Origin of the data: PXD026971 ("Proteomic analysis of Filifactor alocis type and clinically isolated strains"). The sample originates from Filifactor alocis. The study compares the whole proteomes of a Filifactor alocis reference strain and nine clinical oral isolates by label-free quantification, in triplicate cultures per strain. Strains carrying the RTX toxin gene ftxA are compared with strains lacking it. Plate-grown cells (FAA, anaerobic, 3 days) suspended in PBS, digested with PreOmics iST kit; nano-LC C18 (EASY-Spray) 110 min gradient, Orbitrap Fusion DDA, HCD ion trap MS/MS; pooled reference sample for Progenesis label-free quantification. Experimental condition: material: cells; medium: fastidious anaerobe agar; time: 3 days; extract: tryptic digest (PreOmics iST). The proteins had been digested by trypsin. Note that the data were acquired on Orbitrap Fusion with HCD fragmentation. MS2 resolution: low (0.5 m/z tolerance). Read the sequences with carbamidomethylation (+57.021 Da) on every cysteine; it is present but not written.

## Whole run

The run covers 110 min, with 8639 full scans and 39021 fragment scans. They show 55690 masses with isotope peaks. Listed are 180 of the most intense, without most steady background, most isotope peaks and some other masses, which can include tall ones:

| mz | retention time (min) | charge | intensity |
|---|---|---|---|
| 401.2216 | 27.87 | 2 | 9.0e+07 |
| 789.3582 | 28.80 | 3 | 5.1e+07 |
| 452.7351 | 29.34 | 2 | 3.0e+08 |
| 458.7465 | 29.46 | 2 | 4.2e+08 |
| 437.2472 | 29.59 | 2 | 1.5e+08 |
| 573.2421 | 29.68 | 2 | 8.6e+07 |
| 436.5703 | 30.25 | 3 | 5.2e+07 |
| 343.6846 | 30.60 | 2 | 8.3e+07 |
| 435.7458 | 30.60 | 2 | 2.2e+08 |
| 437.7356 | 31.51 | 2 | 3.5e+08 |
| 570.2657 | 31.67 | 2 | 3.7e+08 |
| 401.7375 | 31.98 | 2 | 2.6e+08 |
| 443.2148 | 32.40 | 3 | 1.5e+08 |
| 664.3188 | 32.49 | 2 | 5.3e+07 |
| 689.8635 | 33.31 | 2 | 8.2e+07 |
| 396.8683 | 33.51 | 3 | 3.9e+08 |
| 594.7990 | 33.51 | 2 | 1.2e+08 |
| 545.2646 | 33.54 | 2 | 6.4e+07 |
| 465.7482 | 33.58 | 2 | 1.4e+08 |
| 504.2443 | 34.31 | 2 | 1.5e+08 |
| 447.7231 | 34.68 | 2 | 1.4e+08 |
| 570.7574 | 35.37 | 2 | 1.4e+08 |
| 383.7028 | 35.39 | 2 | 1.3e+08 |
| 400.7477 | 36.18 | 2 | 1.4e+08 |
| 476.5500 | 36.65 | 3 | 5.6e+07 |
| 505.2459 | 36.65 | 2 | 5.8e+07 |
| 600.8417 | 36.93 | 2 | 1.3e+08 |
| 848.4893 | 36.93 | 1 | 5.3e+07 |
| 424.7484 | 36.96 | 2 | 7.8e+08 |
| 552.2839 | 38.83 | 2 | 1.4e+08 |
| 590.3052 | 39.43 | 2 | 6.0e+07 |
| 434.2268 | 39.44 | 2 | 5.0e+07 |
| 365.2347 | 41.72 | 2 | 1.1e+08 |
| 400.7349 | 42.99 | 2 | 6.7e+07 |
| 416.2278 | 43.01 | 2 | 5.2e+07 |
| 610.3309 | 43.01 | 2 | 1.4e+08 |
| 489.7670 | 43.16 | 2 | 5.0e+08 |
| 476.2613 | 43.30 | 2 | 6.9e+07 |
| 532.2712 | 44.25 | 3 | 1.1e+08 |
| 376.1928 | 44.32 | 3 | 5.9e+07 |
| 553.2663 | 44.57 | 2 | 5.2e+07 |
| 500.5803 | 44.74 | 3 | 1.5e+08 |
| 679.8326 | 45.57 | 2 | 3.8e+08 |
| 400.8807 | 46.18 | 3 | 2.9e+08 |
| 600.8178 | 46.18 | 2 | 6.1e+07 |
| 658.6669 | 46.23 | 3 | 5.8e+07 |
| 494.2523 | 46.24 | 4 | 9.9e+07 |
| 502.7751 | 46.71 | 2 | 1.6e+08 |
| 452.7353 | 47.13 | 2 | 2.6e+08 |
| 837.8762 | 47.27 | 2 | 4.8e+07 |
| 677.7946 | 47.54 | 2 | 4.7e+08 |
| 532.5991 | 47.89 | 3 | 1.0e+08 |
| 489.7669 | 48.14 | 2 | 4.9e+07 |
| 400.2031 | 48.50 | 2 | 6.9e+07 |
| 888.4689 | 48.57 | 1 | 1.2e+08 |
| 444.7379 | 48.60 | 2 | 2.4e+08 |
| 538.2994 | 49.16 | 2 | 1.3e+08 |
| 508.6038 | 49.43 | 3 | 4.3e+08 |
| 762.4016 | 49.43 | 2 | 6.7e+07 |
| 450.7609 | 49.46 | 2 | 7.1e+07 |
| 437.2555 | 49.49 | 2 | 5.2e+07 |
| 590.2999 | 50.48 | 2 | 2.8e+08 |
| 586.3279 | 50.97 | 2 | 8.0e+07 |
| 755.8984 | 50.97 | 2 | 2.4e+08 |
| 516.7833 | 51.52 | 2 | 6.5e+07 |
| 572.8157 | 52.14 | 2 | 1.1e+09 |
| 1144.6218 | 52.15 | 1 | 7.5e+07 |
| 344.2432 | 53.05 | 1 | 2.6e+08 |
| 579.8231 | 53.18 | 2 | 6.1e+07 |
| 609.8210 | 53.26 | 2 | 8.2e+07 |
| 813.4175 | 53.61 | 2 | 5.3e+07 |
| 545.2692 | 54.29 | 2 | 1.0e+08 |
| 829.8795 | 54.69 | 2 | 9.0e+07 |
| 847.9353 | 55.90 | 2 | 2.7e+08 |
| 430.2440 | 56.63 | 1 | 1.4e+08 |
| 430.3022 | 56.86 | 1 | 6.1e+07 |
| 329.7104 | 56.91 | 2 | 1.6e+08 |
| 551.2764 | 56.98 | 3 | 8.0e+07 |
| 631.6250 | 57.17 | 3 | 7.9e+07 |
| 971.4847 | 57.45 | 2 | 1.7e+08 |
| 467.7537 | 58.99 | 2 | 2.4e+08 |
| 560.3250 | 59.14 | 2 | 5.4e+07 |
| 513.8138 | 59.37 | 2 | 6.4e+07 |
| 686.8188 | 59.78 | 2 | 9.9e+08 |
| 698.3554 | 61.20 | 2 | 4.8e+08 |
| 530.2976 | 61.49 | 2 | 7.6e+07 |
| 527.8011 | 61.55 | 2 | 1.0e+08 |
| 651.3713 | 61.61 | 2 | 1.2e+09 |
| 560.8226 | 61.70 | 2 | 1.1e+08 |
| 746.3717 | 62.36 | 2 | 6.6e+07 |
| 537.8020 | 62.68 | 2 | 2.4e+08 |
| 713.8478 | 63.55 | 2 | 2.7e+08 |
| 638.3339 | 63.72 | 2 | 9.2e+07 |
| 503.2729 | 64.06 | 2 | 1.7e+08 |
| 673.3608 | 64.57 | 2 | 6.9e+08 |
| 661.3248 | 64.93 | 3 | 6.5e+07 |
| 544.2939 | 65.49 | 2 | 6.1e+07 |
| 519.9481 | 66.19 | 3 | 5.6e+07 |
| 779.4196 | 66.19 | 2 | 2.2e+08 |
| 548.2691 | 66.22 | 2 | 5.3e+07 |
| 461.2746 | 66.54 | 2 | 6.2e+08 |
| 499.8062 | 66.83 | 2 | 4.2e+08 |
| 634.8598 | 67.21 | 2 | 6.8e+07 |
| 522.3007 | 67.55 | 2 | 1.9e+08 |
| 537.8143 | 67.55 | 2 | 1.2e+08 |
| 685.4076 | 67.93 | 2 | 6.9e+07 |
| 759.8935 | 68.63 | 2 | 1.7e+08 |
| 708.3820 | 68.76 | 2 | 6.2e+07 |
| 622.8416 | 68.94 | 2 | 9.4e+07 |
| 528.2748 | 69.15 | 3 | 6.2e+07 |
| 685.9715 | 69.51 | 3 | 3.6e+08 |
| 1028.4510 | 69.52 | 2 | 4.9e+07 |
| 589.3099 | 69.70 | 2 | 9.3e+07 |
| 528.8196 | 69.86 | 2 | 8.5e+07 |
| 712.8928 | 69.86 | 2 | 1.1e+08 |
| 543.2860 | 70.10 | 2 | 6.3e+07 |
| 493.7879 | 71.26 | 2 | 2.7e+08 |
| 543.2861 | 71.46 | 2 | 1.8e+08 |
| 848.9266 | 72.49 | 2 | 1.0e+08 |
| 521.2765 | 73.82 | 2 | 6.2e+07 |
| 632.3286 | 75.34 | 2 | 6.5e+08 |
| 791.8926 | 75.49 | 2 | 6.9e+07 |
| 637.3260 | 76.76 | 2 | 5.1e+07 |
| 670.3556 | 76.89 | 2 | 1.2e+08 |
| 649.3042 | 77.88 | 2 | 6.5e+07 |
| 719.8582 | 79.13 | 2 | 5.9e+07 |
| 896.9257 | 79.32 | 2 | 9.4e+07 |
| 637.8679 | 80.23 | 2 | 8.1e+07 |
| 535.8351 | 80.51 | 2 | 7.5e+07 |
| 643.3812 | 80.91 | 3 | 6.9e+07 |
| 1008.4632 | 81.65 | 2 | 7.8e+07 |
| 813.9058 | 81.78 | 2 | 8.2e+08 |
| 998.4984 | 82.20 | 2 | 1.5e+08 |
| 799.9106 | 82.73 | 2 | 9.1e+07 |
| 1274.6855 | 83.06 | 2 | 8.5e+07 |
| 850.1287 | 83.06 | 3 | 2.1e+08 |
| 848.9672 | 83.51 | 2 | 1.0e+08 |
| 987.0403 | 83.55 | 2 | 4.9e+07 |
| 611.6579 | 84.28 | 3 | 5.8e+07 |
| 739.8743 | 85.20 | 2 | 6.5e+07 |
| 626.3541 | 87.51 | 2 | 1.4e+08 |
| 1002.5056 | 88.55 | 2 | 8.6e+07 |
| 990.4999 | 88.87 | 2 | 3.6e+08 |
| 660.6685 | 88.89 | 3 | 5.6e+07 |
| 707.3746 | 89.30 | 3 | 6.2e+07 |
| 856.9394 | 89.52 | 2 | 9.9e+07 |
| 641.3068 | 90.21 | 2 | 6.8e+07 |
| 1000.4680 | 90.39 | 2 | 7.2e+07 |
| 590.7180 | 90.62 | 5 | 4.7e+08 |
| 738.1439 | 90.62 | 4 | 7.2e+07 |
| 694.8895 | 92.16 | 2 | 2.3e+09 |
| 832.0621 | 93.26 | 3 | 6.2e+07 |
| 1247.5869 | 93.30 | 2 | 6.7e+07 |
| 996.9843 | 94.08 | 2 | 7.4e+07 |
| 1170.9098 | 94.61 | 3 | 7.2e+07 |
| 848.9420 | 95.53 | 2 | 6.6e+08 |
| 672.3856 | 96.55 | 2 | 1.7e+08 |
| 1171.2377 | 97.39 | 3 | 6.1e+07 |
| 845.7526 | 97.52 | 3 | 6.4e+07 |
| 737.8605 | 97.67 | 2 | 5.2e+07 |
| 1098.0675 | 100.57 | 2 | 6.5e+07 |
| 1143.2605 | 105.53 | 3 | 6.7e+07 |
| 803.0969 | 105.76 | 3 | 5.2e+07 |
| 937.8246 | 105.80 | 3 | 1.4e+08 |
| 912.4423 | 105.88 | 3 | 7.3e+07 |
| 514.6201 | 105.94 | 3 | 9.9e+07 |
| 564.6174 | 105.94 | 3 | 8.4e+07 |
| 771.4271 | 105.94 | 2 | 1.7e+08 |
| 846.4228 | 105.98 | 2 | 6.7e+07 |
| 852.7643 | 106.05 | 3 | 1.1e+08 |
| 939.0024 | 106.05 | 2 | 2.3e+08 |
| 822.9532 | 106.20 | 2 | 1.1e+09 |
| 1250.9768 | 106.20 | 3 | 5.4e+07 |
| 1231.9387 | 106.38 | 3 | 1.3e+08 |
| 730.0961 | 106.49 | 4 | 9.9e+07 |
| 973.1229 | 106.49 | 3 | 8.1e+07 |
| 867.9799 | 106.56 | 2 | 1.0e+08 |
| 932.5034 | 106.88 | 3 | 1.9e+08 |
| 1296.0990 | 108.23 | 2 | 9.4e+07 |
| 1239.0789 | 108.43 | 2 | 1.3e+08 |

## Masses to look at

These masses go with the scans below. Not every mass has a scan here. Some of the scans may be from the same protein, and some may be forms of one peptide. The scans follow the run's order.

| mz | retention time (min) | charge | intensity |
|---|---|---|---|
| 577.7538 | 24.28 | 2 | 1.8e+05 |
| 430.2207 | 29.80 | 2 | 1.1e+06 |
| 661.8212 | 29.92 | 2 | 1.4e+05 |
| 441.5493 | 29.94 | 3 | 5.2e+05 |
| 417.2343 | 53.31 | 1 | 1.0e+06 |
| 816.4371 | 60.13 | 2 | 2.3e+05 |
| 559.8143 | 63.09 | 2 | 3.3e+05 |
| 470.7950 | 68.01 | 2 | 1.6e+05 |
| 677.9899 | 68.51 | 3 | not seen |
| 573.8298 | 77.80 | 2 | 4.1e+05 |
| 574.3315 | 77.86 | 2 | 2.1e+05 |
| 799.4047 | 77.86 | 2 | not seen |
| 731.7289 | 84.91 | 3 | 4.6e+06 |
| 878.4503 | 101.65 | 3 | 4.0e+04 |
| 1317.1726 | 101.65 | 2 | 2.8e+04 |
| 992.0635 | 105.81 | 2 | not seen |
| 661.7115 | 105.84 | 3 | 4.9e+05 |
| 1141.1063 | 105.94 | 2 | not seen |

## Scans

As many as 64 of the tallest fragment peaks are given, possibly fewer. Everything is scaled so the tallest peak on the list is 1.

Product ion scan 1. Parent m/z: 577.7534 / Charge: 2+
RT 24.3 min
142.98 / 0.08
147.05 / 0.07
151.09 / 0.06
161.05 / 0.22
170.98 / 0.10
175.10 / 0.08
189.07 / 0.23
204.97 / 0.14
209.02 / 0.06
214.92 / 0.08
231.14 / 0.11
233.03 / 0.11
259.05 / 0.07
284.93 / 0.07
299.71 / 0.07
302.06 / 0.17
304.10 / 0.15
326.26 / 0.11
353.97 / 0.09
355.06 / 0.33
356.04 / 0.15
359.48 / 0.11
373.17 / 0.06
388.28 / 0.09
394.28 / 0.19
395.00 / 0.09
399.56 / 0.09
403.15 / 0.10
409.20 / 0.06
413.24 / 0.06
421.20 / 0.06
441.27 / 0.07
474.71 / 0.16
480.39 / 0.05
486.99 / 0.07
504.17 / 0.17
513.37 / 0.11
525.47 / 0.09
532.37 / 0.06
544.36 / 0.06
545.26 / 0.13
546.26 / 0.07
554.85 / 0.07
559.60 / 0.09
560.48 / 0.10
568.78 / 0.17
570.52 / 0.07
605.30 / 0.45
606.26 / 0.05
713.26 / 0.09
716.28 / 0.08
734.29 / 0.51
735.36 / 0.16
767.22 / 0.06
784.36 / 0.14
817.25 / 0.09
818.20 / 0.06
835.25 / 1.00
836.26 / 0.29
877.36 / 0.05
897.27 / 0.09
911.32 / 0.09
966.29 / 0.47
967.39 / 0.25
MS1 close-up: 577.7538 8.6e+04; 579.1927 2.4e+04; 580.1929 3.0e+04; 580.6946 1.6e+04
Peak labels: y1 = 175.10 | y2 = 304.10 | y4 = 504.17 | y5 = 605.30 | y6 = 734.29 | y7 = 835.25 | y8 = 966.29 | b2 = 189.07 | b4 = 421.20 | y6-H2O = 716.28 | b2-H2O = 170.98 | b3-H2O = 302.06 | b4-H2O = 403.15 | a2 = 161.05 | parent-H2O++ = 568.78 | y5 isotope = 606.26 | y6 isotope = 735.36 | y7 isotope = 836.26 | y8 isotope = 967.39
Best candidate: STMTETAEER
Confidence: 0.99
Protein: Tex-like protein N-terminal domain protein (HMPREF0389_01347, D6GTA9)

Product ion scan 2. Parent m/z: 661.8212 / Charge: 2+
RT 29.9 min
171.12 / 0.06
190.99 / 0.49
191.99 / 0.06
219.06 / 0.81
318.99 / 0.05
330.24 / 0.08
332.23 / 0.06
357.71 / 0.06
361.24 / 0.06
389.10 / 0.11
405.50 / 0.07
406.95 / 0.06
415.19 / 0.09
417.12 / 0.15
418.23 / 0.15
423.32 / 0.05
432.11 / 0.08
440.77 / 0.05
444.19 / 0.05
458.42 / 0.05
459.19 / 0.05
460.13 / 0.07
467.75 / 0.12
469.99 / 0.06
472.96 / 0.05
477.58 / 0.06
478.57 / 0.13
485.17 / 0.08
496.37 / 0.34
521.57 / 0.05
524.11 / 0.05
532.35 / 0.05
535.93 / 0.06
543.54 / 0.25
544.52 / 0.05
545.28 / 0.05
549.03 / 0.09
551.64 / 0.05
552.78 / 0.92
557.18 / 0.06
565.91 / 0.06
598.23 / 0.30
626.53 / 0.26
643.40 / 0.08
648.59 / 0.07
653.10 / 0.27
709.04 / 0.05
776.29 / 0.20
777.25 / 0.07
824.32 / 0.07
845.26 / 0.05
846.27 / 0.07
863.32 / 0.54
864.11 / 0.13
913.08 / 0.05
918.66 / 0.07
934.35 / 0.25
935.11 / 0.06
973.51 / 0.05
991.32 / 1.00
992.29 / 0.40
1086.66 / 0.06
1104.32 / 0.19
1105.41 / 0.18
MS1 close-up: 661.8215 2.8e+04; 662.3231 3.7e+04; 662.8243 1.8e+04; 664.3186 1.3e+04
Peak labels: y3 = 417.12 | y6 = 776.29 | y7 = 863.32 | y8 = 934.35 | y8++ = 467.75 | y9 = 991.32 | y9++ = 496.37 | y10 = 1104.32 | y10++ = 552.78 | y11++ = 626.53 | b2 = 219.06 | b3 = 332.23 | b4 = 389.10 | b5 = 460.13 | y7-H2O = 845.26 | y7-NH3 = 846.27 | a2 = 190.99 | a4 = 361.24 | y7++ or a5 = 432.11 | y6 isotope = 777.25 | y9 isotope = 992.29
Best candidate: AFLGASDEDNRK
Confidence: 0.99
Protein: Uncharacterized protein (HMPREF0389_01505, D6GTR6)

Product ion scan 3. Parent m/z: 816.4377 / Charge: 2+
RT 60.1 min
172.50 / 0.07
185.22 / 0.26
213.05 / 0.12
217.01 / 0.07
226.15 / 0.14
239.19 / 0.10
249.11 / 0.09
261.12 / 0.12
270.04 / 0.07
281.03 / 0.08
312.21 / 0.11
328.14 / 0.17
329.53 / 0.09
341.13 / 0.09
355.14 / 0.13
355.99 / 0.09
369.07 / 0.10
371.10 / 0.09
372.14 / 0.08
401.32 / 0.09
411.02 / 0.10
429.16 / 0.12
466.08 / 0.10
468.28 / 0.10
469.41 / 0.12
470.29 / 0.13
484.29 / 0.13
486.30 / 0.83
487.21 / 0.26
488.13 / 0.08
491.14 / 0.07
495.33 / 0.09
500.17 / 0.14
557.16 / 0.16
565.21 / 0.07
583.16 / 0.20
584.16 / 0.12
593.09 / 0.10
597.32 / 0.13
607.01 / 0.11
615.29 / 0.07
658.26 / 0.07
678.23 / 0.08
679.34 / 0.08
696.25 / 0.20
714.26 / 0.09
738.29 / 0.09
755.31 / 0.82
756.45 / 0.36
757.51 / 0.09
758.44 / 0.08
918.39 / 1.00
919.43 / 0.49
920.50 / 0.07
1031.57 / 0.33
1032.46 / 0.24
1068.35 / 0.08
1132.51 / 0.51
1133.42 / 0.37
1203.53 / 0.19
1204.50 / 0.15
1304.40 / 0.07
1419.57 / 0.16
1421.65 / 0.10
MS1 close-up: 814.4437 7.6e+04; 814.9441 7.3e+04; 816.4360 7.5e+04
Peak labels: y2 = 261.12 | y4 = 486.30 | y5 = 557.16 | y6 = 658.26 | y7 = 755.31 | y8 = 918.39 | y9 = 1031.57 | y10 = 1132.51 | y11 = 1203.53 | y13 = 1419.57 | b2 = 213.05 | b3 = 328.14 | b4 = 429.16 | b5 = 500.17 | b7 = 714.26 | y3-H2O = 371.10 | y7-NH3 = 738.29 | b6-H2O = 583.16 | b7-H2O = 696.25 | a2 = 185.22 | y4 isotope = 487.21 | y7 isotope = 756.45 | y8 isotope = 919.43 | y9 isotope = 1032.46 | y10 isotope = 1133.42 | y11 isotope = 1204.50
Best candidate: VLDTATIYPTAPQNK
Confidence: 0.99
Protein: Tex-like protein N-terminal domain protein (HMPREF0389_01347, D6GTA9)

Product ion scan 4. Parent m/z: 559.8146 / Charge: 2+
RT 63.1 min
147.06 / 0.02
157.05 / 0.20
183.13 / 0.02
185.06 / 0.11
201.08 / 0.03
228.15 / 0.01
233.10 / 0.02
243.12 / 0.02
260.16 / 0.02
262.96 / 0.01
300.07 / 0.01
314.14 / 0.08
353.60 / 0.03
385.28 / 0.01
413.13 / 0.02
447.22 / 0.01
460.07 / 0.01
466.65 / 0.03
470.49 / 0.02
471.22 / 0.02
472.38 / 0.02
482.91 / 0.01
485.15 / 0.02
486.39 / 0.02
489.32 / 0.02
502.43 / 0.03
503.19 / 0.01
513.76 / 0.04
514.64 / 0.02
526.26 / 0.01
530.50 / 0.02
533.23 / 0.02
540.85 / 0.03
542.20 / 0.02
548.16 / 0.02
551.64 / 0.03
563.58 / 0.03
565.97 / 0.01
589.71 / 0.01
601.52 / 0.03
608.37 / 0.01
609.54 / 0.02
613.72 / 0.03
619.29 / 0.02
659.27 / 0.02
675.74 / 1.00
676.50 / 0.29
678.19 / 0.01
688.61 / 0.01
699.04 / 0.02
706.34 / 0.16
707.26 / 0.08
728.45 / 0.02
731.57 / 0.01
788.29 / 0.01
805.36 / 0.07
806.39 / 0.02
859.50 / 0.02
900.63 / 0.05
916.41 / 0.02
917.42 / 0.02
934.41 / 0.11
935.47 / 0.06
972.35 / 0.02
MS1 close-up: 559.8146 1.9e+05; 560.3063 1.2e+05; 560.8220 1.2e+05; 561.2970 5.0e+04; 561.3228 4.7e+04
Peak labels: y6 = 706.34 | y6++ = 353.60 | y7 = 805.36 | y8 = 934.41 | b2 = 185.06 | b3 = 314.14 | b4 = 413.13 | b9 = 972.35 | y2-NH3 = 243.12 | y8-H2O = 916.41 | y8-NH3 = 917.42 | b7-NH3 = 728.45 | a2 = 157.05 | y6 isotope = 707.26 | y7 isotope = 806.39 | y8 isotope = 935.47
Best candidate: AIEVFGQNLK
Confidence: 0.99
Protein: Tex-like protein N-terminal domain protein (HMPREF0389_01347, D6GTA9)

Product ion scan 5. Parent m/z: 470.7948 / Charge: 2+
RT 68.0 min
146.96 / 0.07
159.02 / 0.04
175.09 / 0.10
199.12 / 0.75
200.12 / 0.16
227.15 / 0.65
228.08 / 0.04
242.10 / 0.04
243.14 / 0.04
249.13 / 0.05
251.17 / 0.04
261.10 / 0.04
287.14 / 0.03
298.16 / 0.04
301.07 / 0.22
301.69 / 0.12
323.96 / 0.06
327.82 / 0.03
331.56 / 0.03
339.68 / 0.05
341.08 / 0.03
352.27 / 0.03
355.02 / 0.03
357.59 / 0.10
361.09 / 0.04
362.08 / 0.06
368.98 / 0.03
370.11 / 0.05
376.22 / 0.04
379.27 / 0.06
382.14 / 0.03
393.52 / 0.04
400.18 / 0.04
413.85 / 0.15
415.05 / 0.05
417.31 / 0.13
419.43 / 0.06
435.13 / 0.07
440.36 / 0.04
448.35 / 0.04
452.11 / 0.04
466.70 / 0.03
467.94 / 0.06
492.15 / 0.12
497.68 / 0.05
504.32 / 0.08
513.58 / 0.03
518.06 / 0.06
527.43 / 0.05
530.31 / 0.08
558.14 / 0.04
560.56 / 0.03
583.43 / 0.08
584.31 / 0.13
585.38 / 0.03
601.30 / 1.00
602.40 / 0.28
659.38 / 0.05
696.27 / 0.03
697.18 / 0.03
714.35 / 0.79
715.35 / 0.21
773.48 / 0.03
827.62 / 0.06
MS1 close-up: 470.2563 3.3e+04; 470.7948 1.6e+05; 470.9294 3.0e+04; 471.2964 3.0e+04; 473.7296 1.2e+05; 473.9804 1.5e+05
Peak labels: y1 = 175.09 | y3 = 417.31 | y4 = 504.32 | y5 = 601.30 | y5++ = 301.07 | y6 = 714.35 | y6++ = 357.59 | b2 = 227.15 | y2-NH3 = 287.14 | y3-NH3 = 400.18 | y5-NH3 = 584.31 | a2 = 199.12 | y5-NH3 isotope = 585.38 | y5 isotope = 602.40 | y6 isotope = 715.35
Best candidate: LILPSLER
Confidence: 0.99
Protein: Tex-like protein N-terminal domain protein (HMPREF0389_01347, D6GTA9)

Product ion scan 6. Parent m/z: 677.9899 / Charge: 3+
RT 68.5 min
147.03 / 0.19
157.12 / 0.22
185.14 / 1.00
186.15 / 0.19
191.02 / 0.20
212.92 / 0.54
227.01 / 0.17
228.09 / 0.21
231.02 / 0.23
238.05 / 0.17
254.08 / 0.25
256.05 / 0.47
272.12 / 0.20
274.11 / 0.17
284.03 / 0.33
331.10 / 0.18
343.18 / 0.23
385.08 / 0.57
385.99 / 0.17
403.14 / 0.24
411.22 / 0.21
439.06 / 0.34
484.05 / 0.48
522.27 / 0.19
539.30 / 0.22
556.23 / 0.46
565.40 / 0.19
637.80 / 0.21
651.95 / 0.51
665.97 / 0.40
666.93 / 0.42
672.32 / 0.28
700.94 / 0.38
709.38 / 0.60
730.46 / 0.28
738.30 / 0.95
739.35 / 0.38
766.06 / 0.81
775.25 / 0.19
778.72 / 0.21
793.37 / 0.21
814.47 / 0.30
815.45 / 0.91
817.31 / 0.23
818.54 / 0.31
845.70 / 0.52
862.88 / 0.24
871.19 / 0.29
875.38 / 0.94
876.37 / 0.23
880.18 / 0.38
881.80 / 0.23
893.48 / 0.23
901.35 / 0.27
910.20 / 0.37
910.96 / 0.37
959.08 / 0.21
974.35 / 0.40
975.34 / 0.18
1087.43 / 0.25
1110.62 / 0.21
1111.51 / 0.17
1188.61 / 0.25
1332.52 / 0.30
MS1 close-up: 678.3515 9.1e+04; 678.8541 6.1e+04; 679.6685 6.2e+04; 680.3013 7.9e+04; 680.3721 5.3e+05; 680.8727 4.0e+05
Peak labels: y1 = 147.03 | y6 = 738.30 | y7 = 875.38 | y8 = 974.35 | y9 = 1087.43 | y10 = 1188.61 | y11++ = 651.95 | y12++ = 709.38 | y13++ = 766.06 | y14++ = 815.45 | y15++ = 880.18 | y17++ = 959.08 | b3 = 274.11 | b4 = 403.14 | b7 = 730.46 | b3-H2O = 256.05 | b4-H2O = 385.08 | parent-H2O+++ = 672.32 | b4-H2O isotope = 385.99 | y6 isotope = 739.35 | y7 isotope = 876.37 | y8 isotope = 975.34
Best candidate: DGTEVLDNTLVHPESYDK
Confidence: 0.99
Protein: Tex-like protein N-terminal domain protein (HMPREF0389_01347, D6GTA9)

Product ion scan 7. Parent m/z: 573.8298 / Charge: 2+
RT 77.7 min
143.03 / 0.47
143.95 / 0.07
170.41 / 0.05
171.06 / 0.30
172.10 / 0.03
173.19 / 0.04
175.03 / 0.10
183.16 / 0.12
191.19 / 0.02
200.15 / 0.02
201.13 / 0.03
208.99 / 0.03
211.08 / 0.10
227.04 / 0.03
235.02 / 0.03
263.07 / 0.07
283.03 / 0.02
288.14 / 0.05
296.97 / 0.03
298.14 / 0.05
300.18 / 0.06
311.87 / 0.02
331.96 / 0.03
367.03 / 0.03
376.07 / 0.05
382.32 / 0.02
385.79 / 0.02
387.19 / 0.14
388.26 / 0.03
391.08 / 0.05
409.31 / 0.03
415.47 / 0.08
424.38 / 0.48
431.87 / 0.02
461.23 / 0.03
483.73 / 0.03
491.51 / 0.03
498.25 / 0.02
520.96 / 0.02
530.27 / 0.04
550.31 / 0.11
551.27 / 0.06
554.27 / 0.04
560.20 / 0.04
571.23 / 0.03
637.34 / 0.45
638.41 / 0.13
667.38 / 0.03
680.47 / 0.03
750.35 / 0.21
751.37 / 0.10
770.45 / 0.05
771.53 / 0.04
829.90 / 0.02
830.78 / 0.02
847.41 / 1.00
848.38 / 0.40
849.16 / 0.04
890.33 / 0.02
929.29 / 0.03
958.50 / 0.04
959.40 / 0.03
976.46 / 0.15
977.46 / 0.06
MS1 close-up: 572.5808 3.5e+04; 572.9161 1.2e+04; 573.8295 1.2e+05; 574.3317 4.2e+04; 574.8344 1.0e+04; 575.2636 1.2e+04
Peak labels: y1 = 175.03 | y2 = 288.14 | y3 = 387.19 | y4 = 550.31 | y5 = 637.34 | y6 = 750.35 | y7 = 847.41 | y7++ = 424.38 | y8 = 976.46 | b2 = 171.06 | b3 = 300.18 | y7-H2O++ = 415.47 | y8-H2O = 958.50 | a2 = 143.03 | y3 isotope = 388.26 | y5 isotope = 638.41 | y6 isotope = 751.37 | y7 isotope = 848.38 | y8 isotope = 977.46
Best candidate: GLEPLSYVIR
Confidence: 0.99
Protein: Tex-like protein N-terminal domain protein (HMPREF0389_01347, D6GTA9)

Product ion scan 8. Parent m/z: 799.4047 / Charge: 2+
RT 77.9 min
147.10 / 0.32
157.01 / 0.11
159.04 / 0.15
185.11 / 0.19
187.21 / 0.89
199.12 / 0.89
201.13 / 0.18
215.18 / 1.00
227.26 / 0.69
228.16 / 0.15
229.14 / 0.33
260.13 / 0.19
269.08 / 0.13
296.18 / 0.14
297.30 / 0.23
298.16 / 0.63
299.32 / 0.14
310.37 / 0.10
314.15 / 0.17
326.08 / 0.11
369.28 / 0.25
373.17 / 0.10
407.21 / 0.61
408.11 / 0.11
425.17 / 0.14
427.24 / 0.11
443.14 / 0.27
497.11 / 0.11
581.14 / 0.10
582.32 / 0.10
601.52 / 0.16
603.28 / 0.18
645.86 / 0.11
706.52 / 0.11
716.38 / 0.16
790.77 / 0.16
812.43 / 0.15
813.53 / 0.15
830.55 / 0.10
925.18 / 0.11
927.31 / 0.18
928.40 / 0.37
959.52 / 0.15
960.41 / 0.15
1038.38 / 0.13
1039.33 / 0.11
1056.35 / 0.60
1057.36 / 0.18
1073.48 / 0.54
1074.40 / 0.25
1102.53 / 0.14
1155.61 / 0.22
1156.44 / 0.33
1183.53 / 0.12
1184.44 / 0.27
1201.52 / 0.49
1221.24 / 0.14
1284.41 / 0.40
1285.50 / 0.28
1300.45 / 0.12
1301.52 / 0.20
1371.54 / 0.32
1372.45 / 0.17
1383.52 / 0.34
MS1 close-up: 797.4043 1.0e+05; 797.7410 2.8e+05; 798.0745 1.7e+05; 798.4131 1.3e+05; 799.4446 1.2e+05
Peak labels: y1 = 147.10 | y3 = 407.21 | y6 = 812.43 | y7 = 927.31 | y8 = 1056.35 | y9 = 1155.61 | y10 = 1284.41 | y11 = 1383.52 | b2 = 215.18 | b3 = 314.15 | b4 = 443.14 | y8-H2O = 1038.38 | b3-H2O = 296.18 | b4-H2O = 425.17 | a2 = 187.21 | y3 isotope = 408.11 | y8 isotope = 1057.36 | y10 isotope = 1285.50
Best candidate: TLVEVEDIYEPYK
Confidence: 0.99
Protein: Tex-like protein N-terminal domain protein (HMPREF0389_01347, D6GTA9)

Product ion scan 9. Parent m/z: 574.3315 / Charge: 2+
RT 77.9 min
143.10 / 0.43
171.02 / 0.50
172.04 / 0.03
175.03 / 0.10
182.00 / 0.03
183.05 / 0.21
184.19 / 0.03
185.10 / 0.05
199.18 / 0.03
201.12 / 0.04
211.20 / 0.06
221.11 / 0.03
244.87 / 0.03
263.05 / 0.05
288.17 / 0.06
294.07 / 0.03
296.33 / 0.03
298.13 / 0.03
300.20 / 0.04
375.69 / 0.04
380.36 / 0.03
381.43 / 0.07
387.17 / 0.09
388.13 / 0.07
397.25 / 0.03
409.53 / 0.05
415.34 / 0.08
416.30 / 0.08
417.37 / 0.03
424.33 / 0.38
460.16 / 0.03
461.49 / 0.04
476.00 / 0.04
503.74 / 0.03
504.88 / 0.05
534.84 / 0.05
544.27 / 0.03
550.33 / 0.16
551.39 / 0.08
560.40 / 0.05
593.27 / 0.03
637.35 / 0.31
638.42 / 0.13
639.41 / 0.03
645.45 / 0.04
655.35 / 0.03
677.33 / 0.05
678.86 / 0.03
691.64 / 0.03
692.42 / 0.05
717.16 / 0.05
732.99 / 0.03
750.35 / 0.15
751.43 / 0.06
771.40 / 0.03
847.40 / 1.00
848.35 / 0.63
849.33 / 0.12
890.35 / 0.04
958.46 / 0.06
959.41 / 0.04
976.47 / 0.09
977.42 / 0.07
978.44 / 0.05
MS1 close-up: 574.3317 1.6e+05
Peak labels: y1 = 175.03 | y2 = 288.17 | y3 = 387.17 | y4 = 550.33 | y5 = 637.35 | y6 = 750.35 | y6++ = 375.69 | y7 = 847.40 | y7++ = 424.33 | y8 = 976.47 | b2 = 171.02 | b3 = 300.20 | b4 = 397.25 | y8-H2O = 958.46 | a2 = 143.10 | y4 isotope = 551.39 | y5 isotope = 638.42 | y6 isotope = 751.43 | y7 isotope = 848.35 | y8 isotope = 977.42
Best candidate: GLEPLSYVIR isolated at M+1
Confidence: 0.99
Protein: Tex-like protein N-terminal domain protein (HMPREF0389_01347, D6GTA9)

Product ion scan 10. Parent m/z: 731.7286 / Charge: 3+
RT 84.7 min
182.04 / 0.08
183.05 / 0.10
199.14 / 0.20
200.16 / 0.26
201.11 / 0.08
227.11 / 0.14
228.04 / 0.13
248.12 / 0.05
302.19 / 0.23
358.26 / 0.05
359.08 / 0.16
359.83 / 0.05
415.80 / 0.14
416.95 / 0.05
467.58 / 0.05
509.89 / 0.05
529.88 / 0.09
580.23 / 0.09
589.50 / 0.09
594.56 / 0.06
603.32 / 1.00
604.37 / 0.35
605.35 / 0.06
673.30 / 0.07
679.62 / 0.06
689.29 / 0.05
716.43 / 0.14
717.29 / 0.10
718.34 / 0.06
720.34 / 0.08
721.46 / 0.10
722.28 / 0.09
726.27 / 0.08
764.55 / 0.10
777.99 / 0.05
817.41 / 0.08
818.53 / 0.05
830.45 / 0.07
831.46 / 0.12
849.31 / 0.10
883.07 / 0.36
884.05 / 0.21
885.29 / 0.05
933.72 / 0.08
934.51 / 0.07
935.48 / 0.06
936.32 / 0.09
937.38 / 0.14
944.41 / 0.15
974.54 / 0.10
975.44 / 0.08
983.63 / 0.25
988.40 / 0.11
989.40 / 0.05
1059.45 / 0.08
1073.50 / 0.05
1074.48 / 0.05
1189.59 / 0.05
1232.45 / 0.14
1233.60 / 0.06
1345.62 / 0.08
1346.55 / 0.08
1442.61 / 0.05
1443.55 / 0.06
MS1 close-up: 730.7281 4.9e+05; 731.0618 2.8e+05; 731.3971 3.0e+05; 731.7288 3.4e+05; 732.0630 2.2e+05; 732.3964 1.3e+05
Peak labels: y3 = 359.08 | y5++ = 302.19 | y6 = 716.43 | y7 = 817.41 | y9 = 988.40 | y11 = 1232.45 | y12 = 1345.62 | y12++ = 673.30 | y18++ = 983.63 | b6-H2O = 580.23 | b8-H2O = 830.45 | b8-NH3 = 831.46 | b9-NH3 = 944.41 | b10-NH3 = 1059.45 | b10-H2O++ = 529.88 | a2 = 200.16 | y5 or b11++ = 603.32 | b18++ or y18-H2O++ = 974.54 | y7 isotope = 818.53 | y9 isotope = 989.40 | y11 isotope = 1233.60 | y12 isotope = 1346.55
Best candidate: QVEGAIHLIDEGNTIPFIAR
Confidence: 0.90
Protein: Tex-like protein N-terminal domain protein (HMPREF0389_01347, D6GTA9)

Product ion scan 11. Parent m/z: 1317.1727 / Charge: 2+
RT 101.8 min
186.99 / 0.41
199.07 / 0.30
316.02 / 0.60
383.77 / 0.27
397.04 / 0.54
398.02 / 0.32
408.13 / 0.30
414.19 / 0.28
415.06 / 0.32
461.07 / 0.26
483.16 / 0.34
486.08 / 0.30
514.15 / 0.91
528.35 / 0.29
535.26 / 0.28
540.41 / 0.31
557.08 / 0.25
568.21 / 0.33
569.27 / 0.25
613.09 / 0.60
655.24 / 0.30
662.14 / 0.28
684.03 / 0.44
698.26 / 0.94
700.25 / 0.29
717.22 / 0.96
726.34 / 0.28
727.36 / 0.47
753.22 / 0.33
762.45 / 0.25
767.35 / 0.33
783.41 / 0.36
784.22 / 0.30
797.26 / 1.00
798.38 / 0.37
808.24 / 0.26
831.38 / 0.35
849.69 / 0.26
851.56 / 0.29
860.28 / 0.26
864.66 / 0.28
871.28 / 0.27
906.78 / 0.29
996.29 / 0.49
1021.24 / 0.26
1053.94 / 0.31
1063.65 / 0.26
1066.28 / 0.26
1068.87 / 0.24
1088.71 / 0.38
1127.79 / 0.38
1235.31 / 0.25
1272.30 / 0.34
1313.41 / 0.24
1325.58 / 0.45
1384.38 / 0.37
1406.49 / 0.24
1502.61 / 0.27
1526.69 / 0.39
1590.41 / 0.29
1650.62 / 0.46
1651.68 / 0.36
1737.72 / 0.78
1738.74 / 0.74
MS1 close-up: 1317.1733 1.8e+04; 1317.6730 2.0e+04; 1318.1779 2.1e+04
Peak labels: y3 = 408.13 | y6 = 717.22 | y7 = 831.38 | y11 = 1325.58 | y14 = 1650.62 | y15 = 1737.72 | b2 = 186.99 | b3 = 316.02 | b4 = 415.06 | b5 = 514.15 | b6 = 613.09 | b7 = 726.34 | b8 = 797.26 | y6-NH3 = 700.25 | y15-H2O++ = 860.28 | b4-H2O = 397.04 | a5 = 486.08 | a7 = 698.26 | b8 isotope = 798.38 | y14 isotope = 1651.68 | y15 isotope = 1738.74
Best candidate: EGEVVVIAVSPDLSEYDNPIVFNK
Confidence: 0.99
Protein: Uncharacterized protein (HMPREF0389_01505, D6GTR6)

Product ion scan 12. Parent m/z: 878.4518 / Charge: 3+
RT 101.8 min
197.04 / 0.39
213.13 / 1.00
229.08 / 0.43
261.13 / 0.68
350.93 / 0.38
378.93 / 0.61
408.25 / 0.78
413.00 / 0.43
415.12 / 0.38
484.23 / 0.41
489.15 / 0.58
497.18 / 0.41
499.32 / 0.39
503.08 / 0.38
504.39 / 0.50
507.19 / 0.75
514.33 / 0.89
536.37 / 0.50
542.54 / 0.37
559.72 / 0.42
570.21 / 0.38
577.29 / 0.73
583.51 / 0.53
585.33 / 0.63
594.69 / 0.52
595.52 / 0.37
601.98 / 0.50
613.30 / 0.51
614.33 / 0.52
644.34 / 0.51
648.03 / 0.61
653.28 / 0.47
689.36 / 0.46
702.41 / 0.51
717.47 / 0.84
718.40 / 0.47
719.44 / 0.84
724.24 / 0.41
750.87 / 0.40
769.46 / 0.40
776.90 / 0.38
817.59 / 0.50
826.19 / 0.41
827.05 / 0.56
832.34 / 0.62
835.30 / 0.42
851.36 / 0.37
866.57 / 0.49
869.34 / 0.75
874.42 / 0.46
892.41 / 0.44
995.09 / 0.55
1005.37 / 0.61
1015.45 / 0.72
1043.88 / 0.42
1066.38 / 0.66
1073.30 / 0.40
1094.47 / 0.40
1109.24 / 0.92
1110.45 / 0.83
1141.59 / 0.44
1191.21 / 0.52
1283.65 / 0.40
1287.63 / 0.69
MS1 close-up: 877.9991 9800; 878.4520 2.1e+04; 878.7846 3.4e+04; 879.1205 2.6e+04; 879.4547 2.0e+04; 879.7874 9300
The same neutral mass as scan 11, in a different charge state and at about the same time. The peaks in common include that scan's b4, b5, b6, y3 and y6.
Peak labels: y2 = 261.13 | y3 = 408.25 | y4 = 507.19 | y6 = 717.47 | y14++ = 826.19 | y15++ = 869.34 | b4 = 415.12 | b5 = 514.33 | b6 = 613.30 | y6 isotope = 718.40
Best candidate: EGEVVVIAVSPDLSEYDNPIVFNK
Confidence: 0.99
Protein: Uncharacterized protein (HMPREF0389_01505, D6GTR6)

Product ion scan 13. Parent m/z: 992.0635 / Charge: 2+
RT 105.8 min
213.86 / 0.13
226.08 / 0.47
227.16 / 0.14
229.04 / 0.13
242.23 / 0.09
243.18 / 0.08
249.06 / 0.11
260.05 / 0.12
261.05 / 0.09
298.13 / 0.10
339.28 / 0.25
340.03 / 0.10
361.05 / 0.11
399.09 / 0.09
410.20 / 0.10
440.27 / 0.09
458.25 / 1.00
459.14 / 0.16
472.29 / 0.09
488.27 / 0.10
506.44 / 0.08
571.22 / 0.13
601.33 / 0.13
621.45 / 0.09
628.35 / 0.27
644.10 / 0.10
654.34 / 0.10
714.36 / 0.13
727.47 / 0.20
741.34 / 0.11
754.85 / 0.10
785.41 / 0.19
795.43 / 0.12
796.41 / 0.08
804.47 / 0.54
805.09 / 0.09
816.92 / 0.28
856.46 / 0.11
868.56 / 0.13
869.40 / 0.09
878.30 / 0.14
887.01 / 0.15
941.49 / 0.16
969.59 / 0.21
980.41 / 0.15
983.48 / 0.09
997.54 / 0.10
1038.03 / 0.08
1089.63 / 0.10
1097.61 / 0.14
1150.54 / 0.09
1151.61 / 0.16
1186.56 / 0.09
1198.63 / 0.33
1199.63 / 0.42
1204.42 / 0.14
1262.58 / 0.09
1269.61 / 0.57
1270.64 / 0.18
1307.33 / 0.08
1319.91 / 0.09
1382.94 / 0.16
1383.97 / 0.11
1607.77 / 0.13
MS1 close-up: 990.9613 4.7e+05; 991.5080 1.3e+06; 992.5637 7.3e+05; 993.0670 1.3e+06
Peak labels: y2 = 260.05 | y4 = 458.25 | y5 = 571.22 | y6 = 628.35 | y7 = 727.47 | y8 = 856.46 | y9 = 969.59 | y10 = 1097.61 | y11 = 1198.63 | y12 = 1269.61 | y15 = 1607.77 | y15++ = 804.47 | b2 = 229.04 | b5 = 601.33 | b6 = 714.36 | b7 = 785.41 | y2-H2O = 242.23 | y4-H2O = 440.27 | b9-NH3 = 997.54 | y4 isotope = 459.14 | y12 isotope = 1270.64
Best candidate: IDFPQLATQLEVGIPTLK
Confidence: 0.99
Protein: Tex-like protein N-terminal domain protein (HMPREF0389_01347, D6GTA9)

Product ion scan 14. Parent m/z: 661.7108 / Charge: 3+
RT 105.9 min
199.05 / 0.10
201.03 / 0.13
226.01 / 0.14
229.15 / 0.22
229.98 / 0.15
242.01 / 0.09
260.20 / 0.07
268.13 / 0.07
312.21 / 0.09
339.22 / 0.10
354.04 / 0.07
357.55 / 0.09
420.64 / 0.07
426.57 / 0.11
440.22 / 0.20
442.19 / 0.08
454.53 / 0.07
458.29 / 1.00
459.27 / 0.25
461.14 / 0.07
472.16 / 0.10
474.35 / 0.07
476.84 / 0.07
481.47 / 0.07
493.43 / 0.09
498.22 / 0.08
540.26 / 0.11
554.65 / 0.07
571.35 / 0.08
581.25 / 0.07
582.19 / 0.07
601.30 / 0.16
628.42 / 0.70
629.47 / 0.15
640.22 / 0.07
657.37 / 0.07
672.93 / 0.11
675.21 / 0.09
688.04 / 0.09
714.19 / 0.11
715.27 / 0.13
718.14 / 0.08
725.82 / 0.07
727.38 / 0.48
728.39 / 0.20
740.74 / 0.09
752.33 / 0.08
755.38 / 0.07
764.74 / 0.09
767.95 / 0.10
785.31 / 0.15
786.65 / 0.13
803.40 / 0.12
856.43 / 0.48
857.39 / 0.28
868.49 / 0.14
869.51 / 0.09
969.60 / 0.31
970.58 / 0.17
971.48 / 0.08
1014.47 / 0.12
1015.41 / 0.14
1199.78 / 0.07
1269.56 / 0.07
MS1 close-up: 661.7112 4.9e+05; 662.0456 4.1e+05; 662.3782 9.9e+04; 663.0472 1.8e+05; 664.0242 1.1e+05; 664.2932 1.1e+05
The same neutral mass as scan 13, at another charge and at about the same time. Recurring here: scan 13's b7, y2, y4, y5, y6, y7, y8 and y9.
Peak labels: y2 = 260.20 | y4 = 458.29 | y5 = 571.35 | y6 = 628.42 | y7 = 727.38 | y8 = 856.43 | y9 = 969.60 | b2 = 229.15 | b5 = 601.30 | b7 = 785.31 | b9 = 1014.47 | y4-H2O = 440.22 | y10-H2O++ = 540.26 | b8-H2O = 868.49 | a2 = 201.03 | y4 isotope = 459.27 | y6 isotope = 629.47 | y7 isotope = 728.39 | y8 isotope = 857.39 | b8-H2O isotope = 869.51 | y9 isotope = 970.58
Best candidate: IDFPQLATQLEVGIPTLK
Confidence: 0.99
Protein: Tex-like protein N-terminal domain protein (HMPREF0389_01347, D6GTA9)

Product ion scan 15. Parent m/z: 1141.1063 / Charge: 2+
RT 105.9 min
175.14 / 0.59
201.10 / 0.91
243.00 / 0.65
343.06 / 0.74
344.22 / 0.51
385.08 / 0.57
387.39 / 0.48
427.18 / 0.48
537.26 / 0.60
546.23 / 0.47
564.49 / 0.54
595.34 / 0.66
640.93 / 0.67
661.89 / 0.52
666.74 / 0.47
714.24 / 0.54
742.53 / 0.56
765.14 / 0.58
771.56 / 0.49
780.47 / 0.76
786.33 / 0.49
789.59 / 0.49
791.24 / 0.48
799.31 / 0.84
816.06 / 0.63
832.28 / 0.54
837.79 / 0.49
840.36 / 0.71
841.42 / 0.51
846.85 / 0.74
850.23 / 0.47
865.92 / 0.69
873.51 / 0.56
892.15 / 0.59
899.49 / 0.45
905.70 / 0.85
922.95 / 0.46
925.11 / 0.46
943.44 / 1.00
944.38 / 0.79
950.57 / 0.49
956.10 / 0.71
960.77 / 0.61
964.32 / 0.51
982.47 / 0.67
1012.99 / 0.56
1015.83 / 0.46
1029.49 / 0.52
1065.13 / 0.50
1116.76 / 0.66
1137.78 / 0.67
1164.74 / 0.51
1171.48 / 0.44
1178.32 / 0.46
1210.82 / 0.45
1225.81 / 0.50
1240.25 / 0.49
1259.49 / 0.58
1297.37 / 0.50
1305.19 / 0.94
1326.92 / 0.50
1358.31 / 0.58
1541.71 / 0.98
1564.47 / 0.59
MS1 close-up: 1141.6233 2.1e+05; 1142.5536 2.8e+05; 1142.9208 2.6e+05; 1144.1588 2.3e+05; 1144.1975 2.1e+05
Peak labels: nothing assigned
Best candidate: none found

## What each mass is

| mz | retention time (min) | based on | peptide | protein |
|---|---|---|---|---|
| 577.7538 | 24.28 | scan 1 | STMTETAEER | Tex-like protein N-terminal domain protein (D6GTA9) |
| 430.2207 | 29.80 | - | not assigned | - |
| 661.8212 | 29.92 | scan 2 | AFLGASDEDNRK | Uncharacterized protein (D6GTR6) |
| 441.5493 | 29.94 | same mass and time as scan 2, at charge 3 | AFLGASDEDNRK | Uncharacterized protein (D6GTR6) |
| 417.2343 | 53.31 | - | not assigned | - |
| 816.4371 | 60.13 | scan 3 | VLDTATIYPTAPQNK | Tex-like protein N-terminal domain protein (D6GTA9) |
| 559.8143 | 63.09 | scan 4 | AIEVFGQNLK | Tex-like protein N-terminal domain protein (D6GTA9) |
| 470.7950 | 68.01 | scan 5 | LILPSLER | Tex-like protein N-terminal domain protein (D6GTA9) |
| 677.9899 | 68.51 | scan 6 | DGTEVLDNTLVHPESYDK | Tex-like protein N-terminal domain protein (D6GTA9) |
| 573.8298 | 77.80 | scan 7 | GLEPLSYVIR | Tex-like protein N-terminal domain protein (D6GTA9) |
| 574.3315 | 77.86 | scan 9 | GLEPLSYVIR isolated at M+1 | Tex-like protein N-terminal domain protein (D6GTA9) |
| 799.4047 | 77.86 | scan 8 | TLVEVEDIYEPYK | Tex-like protein N-terminal domain protein (D6GTA9) |
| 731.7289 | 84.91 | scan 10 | QVEGAIHLIDEGNTIPFIAR | Tex-like protein N-terminal domain protein (D6GTA9) |
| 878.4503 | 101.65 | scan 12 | EGEVVVIAVSPDLSEYDNPIVFNK | Uncharacterized protein (D6GTR6) |
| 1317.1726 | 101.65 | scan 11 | EGEVVVIAVSPDLSEYDNPIVFNK | Uncharacterized protein (D6GTR6) |
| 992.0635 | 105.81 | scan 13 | IDFPQLATQLEVGIPTLK | Tex-like protein N-terminal domain protein (D6GTA9) |
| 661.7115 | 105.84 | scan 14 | IDFPQLATQLEVGIPTLK | Tex-like protein N-terminal domain protein (D6GTA9) |
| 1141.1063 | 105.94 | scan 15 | not assigned | - |

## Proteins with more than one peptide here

- Scans 1, 3, 4, 5, 6, 7, 8, 9, 10, 13 and 14: 9 peptides of Tex-like protein N-terminal domain protein (HMPREF0389_01347, D6GTA9). These scans cover residues 17-36, 93-105, 119-128, 273-280, 284-303, 338-352, 546-563 and 592-609 of its 718 residues.
- Scans 2, 11 and 12: 2 peptides of Uncharacterized protein (HMPREF0389_01505, D6GTR6). These scans cover residues 10-21 and 70-93 of its 154 residues.